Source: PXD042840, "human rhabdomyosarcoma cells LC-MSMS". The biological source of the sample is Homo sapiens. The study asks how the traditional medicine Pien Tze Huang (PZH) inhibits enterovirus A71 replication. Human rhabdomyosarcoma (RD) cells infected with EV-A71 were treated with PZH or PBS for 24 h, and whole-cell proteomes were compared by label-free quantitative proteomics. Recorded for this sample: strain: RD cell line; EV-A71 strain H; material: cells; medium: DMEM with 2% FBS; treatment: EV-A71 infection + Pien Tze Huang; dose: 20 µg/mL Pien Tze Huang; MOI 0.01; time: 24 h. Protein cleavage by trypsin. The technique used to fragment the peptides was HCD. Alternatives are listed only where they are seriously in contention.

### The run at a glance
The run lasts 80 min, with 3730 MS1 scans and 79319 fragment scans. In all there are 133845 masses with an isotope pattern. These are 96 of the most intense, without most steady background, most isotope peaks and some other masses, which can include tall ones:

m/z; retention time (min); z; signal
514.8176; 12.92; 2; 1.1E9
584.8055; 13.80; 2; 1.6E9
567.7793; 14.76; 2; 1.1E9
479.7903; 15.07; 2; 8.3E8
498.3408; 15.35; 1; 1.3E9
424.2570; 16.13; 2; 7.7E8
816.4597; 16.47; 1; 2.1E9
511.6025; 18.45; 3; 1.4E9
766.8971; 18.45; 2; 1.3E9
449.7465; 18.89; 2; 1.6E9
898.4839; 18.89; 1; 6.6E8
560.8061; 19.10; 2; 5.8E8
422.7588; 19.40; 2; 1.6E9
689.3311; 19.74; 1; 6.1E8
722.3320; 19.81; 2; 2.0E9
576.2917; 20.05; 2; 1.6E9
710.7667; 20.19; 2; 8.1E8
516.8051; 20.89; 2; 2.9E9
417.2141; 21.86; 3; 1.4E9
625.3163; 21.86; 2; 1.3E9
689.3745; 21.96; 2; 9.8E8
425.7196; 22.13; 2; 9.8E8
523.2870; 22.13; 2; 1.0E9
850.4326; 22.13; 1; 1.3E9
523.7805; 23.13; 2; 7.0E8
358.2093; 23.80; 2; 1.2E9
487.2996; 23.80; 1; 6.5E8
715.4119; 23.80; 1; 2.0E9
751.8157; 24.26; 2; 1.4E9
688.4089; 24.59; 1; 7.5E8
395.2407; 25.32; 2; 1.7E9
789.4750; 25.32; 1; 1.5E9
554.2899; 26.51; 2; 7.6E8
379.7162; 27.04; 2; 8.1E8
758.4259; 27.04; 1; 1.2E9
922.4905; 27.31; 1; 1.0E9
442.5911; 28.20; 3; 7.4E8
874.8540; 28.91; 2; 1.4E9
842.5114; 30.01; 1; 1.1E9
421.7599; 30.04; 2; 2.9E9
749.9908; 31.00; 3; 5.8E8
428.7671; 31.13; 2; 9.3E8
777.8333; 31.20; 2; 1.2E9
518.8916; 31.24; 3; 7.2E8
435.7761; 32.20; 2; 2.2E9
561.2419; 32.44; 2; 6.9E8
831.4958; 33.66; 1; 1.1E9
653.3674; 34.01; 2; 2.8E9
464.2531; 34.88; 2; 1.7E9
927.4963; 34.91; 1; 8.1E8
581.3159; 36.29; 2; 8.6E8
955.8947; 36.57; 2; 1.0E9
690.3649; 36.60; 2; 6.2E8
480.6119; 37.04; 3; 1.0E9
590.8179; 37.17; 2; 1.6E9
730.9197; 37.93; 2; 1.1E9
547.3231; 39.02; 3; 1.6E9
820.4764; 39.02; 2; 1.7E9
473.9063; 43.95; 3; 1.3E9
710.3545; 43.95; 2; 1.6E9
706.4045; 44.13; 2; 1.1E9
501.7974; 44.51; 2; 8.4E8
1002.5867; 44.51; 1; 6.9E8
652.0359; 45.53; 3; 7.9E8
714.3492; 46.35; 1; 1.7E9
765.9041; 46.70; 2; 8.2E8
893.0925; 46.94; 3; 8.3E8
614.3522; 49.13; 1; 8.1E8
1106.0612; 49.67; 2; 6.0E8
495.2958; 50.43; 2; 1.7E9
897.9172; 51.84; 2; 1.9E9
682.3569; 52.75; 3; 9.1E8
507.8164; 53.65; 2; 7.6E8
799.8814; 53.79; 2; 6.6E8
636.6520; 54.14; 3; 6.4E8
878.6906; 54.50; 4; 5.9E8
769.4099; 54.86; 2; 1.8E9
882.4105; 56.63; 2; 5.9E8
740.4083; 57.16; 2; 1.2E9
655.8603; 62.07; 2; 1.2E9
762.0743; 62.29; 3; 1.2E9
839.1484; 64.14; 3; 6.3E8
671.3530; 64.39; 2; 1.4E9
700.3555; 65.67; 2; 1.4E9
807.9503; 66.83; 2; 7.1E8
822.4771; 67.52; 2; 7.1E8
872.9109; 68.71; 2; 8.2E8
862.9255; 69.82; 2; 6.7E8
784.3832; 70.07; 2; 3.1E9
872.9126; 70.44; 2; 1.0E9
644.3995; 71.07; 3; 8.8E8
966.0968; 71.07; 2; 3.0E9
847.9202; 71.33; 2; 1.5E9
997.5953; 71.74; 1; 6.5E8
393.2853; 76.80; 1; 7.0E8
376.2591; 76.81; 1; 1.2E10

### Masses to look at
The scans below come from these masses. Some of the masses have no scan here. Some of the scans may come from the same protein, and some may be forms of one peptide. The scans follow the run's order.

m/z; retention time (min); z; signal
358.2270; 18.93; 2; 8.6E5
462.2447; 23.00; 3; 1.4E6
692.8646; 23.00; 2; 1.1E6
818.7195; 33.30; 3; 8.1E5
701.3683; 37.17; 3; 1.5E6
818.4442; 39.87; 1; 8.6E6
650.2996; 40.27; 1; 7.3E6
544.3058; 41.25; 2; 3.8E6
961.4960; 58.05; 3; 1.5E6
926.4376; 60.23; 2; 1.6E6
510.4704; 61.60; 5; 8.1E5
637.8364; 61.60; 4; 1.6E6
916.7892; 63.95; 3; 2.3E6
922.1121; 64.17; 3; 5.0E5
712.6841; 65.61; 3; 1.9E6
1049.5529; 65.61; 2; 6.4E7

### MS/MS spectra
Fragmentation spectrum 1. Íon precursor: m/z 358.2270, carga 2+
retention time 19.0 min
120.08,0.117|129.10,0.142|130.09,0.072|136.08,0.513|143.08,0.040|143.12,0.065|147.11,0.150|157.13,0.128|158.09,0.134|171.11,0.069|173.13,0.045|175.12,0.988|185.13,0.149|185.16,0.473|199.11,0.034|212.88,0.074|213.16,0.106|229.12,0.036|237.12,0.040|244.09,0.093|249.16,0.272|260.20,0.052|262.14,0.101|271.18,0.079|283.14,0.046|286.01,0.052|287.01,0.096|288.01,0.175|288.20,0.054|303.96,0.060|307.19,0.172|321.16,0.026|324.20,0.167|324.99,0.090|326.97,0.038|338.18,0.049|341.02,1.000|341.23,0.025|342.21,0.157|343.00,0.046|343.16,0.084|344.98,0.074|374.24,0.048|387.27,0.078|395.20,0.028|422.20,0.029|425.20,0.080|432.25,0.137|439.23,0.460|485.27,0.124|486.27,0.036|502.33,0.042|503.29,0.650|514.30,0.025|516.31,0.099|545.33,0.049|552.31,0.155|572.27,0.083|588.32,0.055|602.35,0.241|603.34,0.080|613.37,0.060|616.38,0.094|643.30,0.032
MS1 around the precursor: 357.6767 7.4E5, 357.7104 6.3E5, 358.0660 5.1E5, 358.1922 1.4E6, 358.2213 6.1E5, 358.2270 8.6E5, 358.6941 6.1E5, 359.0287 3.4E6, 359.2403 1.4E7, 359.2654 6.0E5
First choice: VLAASVR
Match confidence: 95%
Ions assigned: 175.12 y1 +R; 432.25 y4 +ASV; 503.29 y5 +A; 616.38 y6 +L; 213.16 b2 +VL; 158.09 y1-NH3; 486.27 y5-NH3; 185.16 a2

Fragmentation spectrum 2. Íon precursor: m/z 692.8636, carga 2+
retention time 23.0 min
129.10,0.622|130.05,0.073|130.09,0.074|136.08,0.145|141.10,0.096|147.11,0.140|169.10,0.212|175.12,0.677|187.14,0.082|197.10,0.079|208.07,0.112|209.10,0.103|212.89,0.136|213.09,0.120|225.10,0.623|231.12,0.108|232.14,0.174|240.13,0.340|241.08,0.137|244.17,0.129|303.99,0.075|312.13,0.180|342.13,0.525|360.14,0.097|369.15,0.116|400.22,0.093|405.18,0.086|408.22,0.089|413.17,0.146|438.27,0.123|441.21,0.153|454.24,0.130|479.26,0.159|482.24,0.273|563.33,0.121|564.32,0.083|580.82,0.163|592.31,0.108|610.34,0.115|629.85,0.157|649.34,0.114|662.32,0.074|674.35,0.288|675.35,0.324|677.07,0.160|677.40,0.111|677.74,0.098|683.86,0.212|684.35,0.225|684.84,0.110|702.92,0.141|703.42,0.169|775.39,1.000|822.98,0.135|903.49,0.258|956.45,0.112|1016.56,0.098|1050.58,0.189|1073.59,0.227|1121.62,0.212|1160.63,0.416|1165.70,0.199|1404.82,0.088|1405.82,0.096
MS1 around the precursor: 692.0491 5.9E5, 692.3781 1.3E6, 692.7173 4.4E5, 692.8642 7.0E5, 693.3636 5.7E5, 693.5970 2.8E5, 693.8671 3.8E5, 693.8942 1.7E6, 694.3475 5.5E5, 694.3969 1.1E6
First choice: SHSGLKPFVC[Carbamidomethyl]PR
Match confidence: 99%
Ions assigned: 175.12 y1 +R; 775.39 y6; 903.49 y7 +K; 1016.56 y8 +L; 1073.59 y9 +G; 1160.63 y10 +S; 580.82 y10++; 649.34 y11++ +H; 225.10 b2 +SH; 312.13 b3 +S; 369.15 b4 +G; 482.24 b5 +L; 610.34 b6 +K; 592.31 b6-H2O; 197.10 a2; 454.24 a5; 683.86 precursor-H2O++; 684.35 precursor-NH3++

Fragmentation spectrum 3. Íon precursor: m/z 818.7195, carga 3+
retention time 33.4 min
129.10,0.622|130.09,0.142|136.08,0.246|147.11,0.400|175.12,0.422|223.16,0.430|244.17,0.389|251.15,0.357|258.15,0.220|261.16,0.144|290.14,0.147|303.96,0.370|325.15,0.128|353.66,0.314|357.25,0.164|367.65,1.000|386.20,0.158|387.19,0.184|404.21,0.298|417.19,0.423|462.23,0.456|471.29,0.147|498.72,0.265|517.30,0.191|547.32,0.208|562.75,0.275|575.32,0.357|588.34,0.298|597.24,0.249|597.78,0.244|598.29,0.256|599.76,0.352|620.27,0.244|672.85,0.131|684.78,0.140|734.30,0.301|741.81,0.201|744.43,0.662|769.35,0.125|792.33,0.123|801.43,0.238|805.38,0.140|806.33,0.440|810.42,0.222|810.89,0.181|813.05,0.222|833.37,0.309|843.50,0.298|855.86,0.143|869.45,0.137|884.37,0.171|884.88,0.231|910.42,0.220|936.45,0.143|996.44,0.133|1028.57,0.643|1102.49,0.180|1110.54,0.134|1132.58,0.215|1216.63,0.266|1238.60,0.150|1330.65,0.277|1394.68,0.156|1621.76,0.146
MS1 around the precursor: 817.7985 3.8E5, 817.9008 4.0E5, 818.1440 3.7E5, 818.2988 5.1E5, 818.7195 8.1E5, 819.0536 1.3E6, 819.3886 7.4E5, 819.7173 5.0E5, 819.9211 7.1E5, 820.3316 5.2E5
First choice: HIDC[Carbamidomethyl]AHVYQN[Deamidated]ENEVGVAIQEK
Match confidence: 95%
Ions assigned: 147.11 y1 +K; 404.21 y3 +QE; 517.30 y4 +I; 588.34 y5 +A; 744.43 y7 +GV; 843.50 y8 +V; 1330.65 y12; 1621.76 y14 +YQ; 1102.49 y19++; 251.15 b2 +HI; 597.24 b5 +DC[Carbamidomethyl]A; 734.30 b6 +H; 367.65 b6++; 833.37 b7 +V; 417.19 b7++; 996.44 b8 +Y; 498.72 b8++; 562.75 b9++ +Q; 620.27 b10++ +N[Deamidated]; 684.78 b11++ +E; 741.81 b12++ +N; 806.33 b13++ +E; 855.86 b14++ +V; 884.37 b15++ +G; 129.10 y1-H2O; 130.09 y1-NH3; 258.15 y2-H2O; 386.20 y3-H2O; 387.19 y3-NH3; 223.16 a2; 805.38 a7; 813.05 precursor-NH3+++; 136.08 imm Y; 884.88 b15++ isotope

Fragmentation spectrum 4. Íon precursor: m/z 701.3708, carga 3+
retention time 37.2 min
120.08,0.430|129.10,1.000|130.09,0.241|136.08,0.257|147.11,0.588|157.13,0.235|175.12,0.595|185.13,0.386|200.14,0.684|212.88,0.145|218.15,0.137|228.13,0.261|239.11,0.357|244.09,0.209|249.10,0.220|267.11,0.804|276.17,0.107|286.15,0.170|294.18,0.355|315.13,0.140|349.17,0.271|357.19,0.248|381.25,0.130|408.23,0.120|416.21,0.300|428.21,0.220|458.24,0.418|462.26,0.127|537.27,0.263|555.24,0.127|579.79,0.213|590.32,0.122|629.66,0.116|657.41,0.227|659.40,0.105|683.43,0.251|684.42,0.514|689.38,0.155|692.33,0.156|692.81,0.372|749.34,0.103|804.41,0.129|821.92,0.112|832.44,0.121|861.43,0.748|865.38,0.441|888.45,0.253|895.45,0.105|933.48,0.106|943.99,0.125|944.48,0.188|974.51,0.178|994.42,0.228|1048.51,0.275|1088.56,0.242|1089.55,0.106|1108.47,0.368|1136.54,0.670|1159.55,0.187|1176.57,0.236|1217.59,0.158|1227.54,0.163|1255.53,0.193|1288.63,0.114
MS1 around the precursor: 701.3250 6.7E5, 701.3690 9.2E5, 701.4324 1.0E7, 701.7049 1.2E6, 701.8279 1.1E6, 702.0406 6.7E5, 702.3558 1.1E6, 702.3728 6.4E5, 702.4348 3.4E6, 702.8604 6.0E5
First choice: KSPFAAAVGQEKPVFEPGDK
Match confidence: 90%
Ions assigned: 147.11 y1 +K; 416.21 y4 +PGD; 692.33 y6 +FE; 888.45 y8 +PV; 821.92 y16++; 895.45 y17++ +F; 943.99 y18++ +P; 629.66 y18+++; 129.10 y1-H2O; 130.09 y1-NH3; 120.08 imm F

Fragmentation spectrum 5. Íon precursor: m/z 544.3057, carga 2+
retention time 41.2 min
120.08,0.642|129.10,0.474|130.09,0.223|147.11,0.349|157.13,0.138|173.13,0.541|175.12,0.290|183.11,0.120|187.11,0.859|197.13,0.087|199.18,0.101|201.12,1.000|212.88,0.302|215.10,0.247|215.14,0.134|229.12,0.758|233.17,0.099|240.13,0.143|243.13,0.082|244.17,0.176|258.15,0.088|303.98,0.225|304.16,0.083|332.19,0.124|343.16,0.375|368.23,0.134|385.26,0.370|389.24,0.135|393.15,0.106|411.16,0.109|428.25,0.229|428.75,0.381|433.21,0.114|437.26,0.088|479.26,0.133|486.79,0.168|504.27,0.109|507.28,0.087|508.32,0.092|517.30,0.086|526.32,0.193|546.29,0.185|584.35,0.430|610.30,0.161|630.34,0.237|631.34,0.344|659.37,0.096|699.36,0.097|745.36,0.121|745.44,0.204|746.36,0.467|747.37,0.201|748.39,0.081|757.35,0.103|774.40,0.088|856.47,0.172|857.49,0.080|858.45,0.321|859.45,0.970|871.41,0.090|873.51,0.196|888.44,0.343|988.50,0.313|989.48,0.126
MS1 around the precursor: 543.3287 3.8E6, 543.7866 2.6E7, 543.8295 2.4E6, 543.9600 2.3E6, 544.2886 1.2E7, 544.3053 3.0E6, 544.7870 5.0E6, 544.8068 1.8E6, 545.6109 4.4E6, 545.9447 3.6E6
First choice: DVQLKDLEK
Match confidence: 99%
Ions assigned: 147.11 y1 +K; 389.24 y3 +LE; 504.27 y4 +D; 745.44 y6 +LK; 873.51 y7 +Q; 437.26 y7++; 486.79 y8++ +V; 215.10 b2 +DV; 343.16 b3 +Q; 699.36 b6 +LKD; 129.10 y1-H2O; 130.09 y1-NH3; 258.15 y2-H2O; 856.47 y7-NH3; 428.25 y7-H2O++; 428.75 y7-NH3++; 187.11 a2

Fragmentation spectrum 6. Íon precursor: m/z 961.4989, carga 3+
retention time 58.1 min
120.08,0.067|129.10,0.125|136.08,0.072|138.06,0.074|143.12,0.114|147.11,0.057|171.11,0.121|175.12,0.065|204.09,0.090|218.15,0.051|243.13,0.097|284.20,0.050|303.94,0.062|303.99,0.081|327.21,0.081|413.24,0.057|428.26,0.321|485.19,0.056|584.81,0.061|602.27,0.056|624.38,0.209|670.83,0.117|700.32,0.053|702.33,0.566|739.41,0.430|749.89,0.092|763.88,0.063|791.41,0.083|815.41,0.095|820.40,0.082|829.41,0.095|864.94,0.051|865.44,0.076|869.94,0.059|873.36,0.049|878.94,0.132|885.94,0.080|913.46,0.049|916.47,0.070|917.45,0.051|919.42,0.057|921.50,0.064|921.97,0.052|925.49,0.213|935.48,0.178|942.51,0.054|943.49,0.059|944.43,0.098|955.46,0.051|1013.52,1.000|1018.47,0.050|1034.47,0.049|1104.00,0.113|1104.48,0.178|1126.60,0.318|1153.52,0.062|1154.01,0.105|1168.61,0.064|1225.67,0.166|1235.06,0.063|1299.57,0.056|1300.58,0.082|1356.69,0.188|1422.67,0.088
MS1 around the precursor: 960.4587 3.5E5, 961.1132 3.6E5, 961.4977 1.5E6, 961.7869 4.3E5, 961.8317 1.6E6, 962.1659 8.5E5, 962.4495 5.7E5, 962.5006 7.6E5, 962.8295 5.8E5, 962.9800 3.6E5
First choice: RVATPVDWKDGDSVMVLPTIPEEEAK
Match confidence: 99%
Ions assigned: 147.11 y1 +K; 218.15 y2 +A; 702.33 y6; 815.41 y7 +I; 916.47 y8 +T; 1013.52 y9 +P; 1126.60 y10 +L; 1225.67 y11 +V; 1356.69 y12 +M; 327.21 b3 +RVA; 428.26 b4 +T; 624.38 b6 +PV; 739.41 b7 +D; 925.49 b8 +W; 1168.61 b10 +KD; 584.81 b10++; 670.83 b12++ +GD; 763.88 b14++ +SV; 829.41 b15++ +M; 878.94 b16++ +V; 935.48 b17++ +L; 129.10 y1-H2O; 120.08 b2-NH3++; 820.40 b15-H2O++; 869.94 b16-H2O++; 143.12 internal-VA-CO; 171.11 internal-VA; 485.19 internal-PEEE

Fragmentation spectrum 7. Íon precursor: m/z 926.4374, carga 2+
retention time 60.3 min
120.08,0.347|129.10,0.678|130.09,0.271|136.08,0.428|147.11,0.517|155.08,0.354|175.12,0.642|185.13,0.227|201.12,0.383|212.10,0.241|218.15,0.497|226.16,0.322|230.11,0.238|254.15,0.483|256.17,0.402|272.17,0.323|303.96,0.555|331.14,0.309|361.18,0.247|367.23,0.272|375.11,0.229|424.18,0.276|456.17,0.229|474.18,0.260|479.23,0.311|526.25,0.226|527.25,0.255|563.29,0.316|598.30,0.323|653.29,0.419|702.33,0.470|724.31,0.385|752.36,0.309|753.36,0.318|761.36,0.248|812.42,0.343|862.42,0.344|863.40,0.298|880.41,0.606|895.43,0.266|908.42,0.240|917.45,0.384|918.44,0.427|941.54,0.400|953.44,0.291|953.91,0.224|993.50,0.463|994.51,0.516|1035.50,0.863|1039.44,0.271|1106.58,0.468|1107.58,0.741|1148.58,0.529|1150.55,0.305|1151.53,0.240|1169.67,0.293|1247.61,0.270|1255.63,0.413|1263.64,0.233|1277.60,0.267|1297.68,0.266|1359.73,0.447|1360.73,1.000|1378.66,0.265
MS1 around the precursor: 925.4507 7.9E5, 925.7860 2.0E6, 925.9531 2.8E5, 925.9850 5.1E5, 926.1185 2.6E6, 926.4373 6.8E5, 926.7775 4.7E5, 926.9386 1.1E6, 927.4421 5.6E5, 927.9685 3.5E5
First choice: none found

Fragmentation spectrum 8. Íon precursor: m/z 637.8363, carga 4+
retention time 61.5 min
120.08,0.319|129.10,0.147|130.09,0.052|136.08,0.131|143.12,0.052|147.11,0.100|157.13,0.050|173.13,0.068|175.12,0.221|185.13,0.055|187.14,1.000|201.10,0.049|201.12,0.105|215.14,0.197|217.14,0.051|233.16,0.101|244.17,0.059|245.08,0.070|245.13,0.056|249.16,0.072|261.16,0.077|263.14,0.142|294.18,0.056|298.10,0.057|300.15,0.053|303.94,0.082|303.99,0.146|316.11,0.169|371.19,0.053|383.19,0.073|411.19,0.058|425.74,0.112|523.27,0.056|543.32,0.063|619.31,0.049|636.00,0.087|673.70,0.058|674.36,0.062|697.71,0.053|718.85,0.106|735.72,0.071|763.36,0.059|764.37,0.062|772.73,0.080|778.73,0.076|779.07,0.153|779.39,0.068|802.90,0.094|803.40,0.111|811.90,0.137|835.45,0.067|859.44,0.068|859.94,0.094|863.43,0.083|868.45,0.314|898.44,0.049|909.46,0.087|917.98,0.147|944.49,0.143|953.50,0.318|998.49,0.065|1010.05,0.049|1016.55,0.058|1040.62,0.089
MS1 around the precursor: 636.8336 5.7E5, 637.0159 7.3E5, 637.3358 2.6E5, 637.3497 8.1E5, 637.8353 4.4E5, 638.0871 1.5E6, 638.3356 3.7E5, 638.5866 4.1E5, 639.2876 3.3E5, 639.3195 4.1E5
First choice: TIEDAIAVLSVAEEAADRHPERR
Match confidence: 90%
Ions assigned: 175.12 y1 +R; 425.74 y6++; 718.85 y12++; 811.90 y14++ +SV; 868.45 y15++ +L; 917.98 y16++ +V; 953.50 y17++ +A; 636.00 y17+++; 1010.05 y18++ +I; 673.70 y18+++; 735.72 y20+++ +DA; 778.73 y21+++ +E; 215.14 b2 +TI; 802.90 y14-H2O++; 859.44 y15-H2O++; 859.94 y15-NH3++; 909.46 y16-NH3++; 944.49 y17-H2O++; 187.14 a2; 157.13 internal-AI-CO; 173.13 internal-LS-CO; 185.13 internal-AI; 201.12 internal-LS; 245.08 internal-ED; 298.10 internal-EDA-H2O; 300.15 internal-DAI; 316.11 internal-EDA; 371.19 internal-DAIA; 779.07 y21+++ isotope; 803.40 y14-H2O++ isotope

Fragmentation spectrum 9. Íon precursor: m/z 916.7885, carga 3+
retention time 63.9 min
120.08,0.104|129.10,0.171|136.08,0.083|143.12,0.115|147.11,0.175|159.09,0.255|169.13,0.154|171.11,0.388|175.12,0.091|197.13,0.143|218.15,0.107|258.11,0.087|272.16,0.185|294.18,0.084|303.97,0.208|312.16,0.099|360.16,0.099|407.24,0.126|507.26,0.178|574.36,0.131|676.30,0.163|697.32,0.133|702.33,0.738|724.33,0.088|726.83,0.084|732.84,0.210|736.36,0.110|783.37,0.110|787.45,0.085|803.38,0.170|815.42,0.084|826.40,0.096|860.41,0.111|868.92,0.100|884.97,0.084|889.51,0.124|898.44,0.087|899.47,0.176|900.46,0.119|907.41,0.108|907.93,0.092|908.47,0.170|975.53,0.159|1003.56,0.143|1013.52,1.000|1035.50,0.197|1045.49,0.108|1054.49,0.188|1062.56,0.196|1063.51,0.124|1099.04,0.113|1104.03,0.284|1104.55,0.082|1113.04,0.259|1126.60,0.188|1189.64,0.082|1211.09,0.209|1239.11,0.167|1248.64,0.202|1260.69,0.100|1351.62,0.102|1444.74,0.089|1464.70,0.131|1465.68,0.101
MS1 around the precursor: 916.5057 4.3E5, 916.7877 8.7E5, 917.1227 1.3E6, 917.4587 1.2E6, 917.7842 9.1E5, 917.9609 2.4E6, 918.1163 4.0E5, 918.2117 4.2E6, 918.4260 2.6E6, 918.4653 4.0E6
First choice: VATPVDWKDGDSVMVLPTIPEEEAK with a sodium ion in place of a proton (+21.982 Da) (unlocalised)
Match confidence: 40%
Ions assigned: 147.11 y1 +K; 218.15 y2 +A; 702.33 y6; 815.42 y7 +I; 1013.52 y9 +PT; 507.26 y9++; 1126.60 y10 +L; 868.92 y16++; 1239.11 y22++; 826.40 y22+++; 171.11 b2 +VA; 272.16 b3 +T; 129.10 y1-H2O; 860.41 y16-NH3++; 907.93 b17-H2O++; 143.12 a2; 312.16 internal-PVD; 159.09 imm W

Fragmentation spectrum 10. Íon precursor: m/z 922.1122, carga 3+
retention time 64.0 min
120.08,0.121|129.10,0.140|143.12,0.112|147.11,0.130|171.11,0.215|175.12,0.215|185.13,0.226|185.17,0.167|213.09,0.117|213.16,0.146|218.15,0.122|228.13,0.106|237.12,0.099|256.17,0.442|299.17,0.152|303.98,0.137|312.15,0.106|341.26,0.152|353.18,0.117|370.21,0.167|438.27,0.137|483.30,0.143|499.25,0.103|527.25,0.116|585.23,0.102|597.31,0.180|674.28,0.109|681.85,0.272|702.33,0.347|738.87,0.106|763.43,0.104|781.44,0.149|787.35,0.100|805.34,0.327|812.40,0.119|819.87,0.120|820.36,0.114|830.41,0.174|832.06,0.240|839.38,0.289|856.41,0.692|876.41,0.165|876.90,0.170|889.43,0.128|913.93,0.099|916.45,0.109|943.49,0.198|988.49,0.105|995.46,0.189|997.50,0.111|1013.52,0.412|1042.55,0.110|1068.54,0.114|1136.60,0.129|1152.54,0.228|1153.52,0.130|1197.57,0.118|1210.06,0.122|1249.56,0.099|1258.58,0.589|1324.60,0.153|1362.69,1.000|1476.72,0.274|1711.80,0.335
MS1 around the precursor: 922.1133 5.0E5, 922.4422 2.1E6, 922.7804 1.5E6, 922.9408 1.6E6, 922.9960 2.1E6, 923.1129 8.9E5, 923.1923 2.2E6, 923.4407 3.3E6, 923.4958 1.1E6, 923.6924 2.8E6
First choice: VATPVDWKDGDSVMVLPTIPEEEAK and a calcium ion in place of two protons (+37.947 Da), position not fixed by the fragments
Match confidence: 40%
Ions assigned: 147.11 y1 +K; 218.15 y2 +A; 702.33 y6; 1013.52 y9 +PTI; 876.90 y16++; 171.11 b2 +VA; 819.87 b15++; 876.41 b16++ +L; 129.10 y1-H2O; 839.38 y15-H2O++; 1324.60 y24-NH3++; 143.12 a2

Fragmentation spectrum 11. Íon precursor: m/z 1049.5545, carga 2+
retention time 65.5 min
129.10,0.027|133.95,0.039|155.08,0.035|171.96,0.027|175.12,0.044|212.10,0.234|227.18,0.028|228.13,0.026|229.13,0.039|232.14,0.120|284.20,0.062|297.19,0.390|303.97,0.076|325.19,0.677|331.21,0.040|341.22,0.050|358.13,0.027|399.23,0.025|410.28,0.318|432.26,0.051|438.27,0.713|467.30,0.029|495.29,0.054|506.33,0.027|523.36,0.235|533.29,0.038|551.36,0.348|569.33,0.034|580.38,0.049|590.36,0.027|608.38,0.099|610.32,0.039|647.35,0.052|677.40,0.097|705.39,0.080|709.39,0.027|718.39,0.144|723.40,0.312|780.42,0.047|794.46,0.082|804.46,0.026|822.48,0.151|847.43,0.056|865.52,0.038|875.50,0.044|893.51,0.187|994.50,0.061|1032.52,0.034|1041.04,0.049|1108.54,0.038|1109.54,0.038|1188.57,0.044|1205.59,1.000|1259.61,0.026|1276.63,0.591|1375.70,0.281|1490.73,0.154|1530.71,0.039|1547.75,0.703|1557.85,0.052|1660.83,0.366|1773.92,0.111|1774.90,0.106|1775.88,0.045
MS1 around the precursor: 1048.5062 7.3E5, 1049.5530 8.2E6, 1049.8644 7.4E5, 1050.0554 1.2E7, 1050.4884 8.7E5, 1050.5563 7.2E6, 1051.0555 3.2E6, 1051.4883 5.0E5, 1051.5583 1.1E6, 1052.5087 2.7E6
First choice: PGGLLLGDVAPNFEANTTVGR
Match confidence: 99%
Ions assigned: 175.12 y1 +R; 232.14 y2 +G; 331.21 y3 +V; 432.26 y4 +T; 647.35 y6 +NT; 718.39 y7 +A; 847.43 y8 +E; 994.50 y9 +F; 1108.54 y10 +N; 1205.59 y11 +P; 1276.63 y12 +A; 1375.70 y13 +V; 1490.73 y14 +D; 1547.75 y15 +G; 1660.83 y16 +L; 1773.92 y17 +L; 155.08 b2 +PG; 212.10 b3 +G; 325.19 b4 +L; 438.27 b5 +L; 551.36 b6 +L; 608.38 b7 +G; 723.40 b8 +D; 822.48 b9 +V; 893.51 b10 +A; 1188.57 y11-NH3; 1259.61 y12-NH3; 1530.71 y15-NH3; 590.36 b7-H2O; 705.39 b8-H2O; 804.46 b9-H2O; 875.50 b10-H2O; 297.19 a4; 410.28 a5; 523.36 a6; 580.38 a7; 865.52 a10; 1041.04 precursor-NH3++; 227.18 internal-LL; 228.13 internal-GGL; 284.20 internal-GLL; 341.22 internal-GGLL; 399.23 internal-LLGD; 1109.54 y10 isotope

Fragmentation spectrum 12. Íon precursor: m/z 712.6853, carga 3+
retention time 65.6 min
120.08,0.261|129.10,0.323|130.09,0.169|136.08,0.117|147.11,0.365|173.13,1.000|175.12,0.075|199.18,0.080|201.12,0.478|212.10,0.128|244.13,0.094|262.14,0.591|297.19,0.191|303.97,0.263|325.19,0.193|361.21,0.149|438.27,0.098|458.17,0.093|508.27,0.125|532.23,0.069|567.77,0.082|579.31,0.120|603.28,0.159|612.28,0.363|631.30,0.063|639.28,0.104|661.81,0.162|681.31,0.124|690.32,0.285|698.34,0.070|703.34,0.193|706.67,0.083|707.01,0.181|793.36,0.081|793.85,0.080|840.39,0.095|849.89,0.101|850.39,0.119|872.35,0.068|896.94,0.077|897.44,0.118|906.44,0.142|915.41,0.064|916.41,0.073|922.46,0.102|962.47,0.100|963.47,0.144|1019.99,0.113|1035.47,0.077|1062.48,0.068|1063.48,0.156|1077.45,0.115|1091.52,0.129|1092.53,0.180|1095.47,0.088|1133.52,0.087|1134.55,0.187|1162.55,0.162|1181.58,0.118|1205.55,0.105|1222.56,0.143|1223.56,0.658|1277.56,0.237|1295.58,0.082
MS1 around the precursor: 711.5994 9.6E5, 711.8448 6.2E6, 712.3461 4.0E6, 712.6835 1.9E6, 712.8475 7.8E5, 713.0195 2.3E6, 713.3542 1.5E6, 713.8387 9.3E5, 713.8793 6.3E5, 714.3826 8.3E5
First choice: PGGLLLGDVAPNFEANTTVGR with a calcium ion in place of two protons (+37.947 Da); the site is not settled
Match confidence: 25%
Ions assigned: 175.12 y1 +R; 793.36 y15++; 849.89 y16++ +L; 906.44 y17++ +L; 1019.99 y20++ +GGL; 212.10 b3 +PGG; 325.19 b4 +L; 438.27 b5 +L; 1091.52 y10-NH3; 297.19 a4; 706.67 precursor-H2O+++; 707.01 precursor-NH3+++; 120.08 imm F; 850.39 y16++ isotope

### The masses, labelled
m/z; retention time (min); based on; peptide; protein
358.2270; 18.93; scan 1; VLAASVR; ZNF787
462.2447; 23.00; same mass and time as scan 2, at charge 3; SHSGLKPFVC[Carbamidomethyl]PR; ZNF787
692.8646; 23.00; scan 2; SHSGLKPFVC[Carbamidomethyl]PR; ZNF787
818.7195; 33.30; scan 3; HIDC[Carbamidomethyl]AHVYQN[Deamidated]ENEVGVAIQEK; AKR1B1
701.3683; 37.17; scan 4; KSPFAAAVGQEKPVFEPGDK; KRI1
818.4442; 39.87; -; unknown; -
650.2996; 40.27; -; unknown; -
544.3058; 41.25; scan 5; DVQLKDLEK; RPS15A
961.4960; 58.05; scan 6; RVATPVDWKDGDSVMVLPTIPEEEAK; PRDX6
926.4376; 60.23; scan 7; unknown; -
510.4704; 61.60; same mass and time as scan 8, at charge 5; TIEDAIAVLSVAEEAADRHPERR; CCDC124
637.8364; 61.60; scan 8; TIEDAIAVLSVAEEAADRHPERR; CCDC124
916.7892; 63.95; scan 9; VATPVDWKDGDSVMVLPTIPEEEAK with a sodium ion in place of a proton (+21.982 Da) (unlocalised) (only a guess); PRDX6, if the peptide is right
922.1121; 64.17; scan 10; VATPVDWKDGDSVMVLPTIPEEEAK and a calcium ion in place of two protons (+37.947 Da), position not fixed by the fragments (only a guess); PRDX6, if the peptide is right
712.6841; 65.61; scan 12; PGGLLLGDVAPNFEANTTVGR with a calcium ion in place of two protons (+37.947 Da); the site is not settled (only a guess); PRDX6, if the peptide is right
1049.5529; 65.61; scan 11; PGGLLLGDVAPNFEANTTVGR; PRDX6

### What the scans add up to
- Scans 1 and 2: 2 peptides of Zinc finger protein 787 (ZNF787, Q6DD87). These scans cover residues 171-182 and 212-218 of its 382 residues.
- Scans 6 and 11: 2 peptides of Peroxiredoxin-6 (PRDX6, P30041). These scans cover residues 2-22 and 174-199 of its 224 residues. Scans 9, 10 and 12 may belong here too.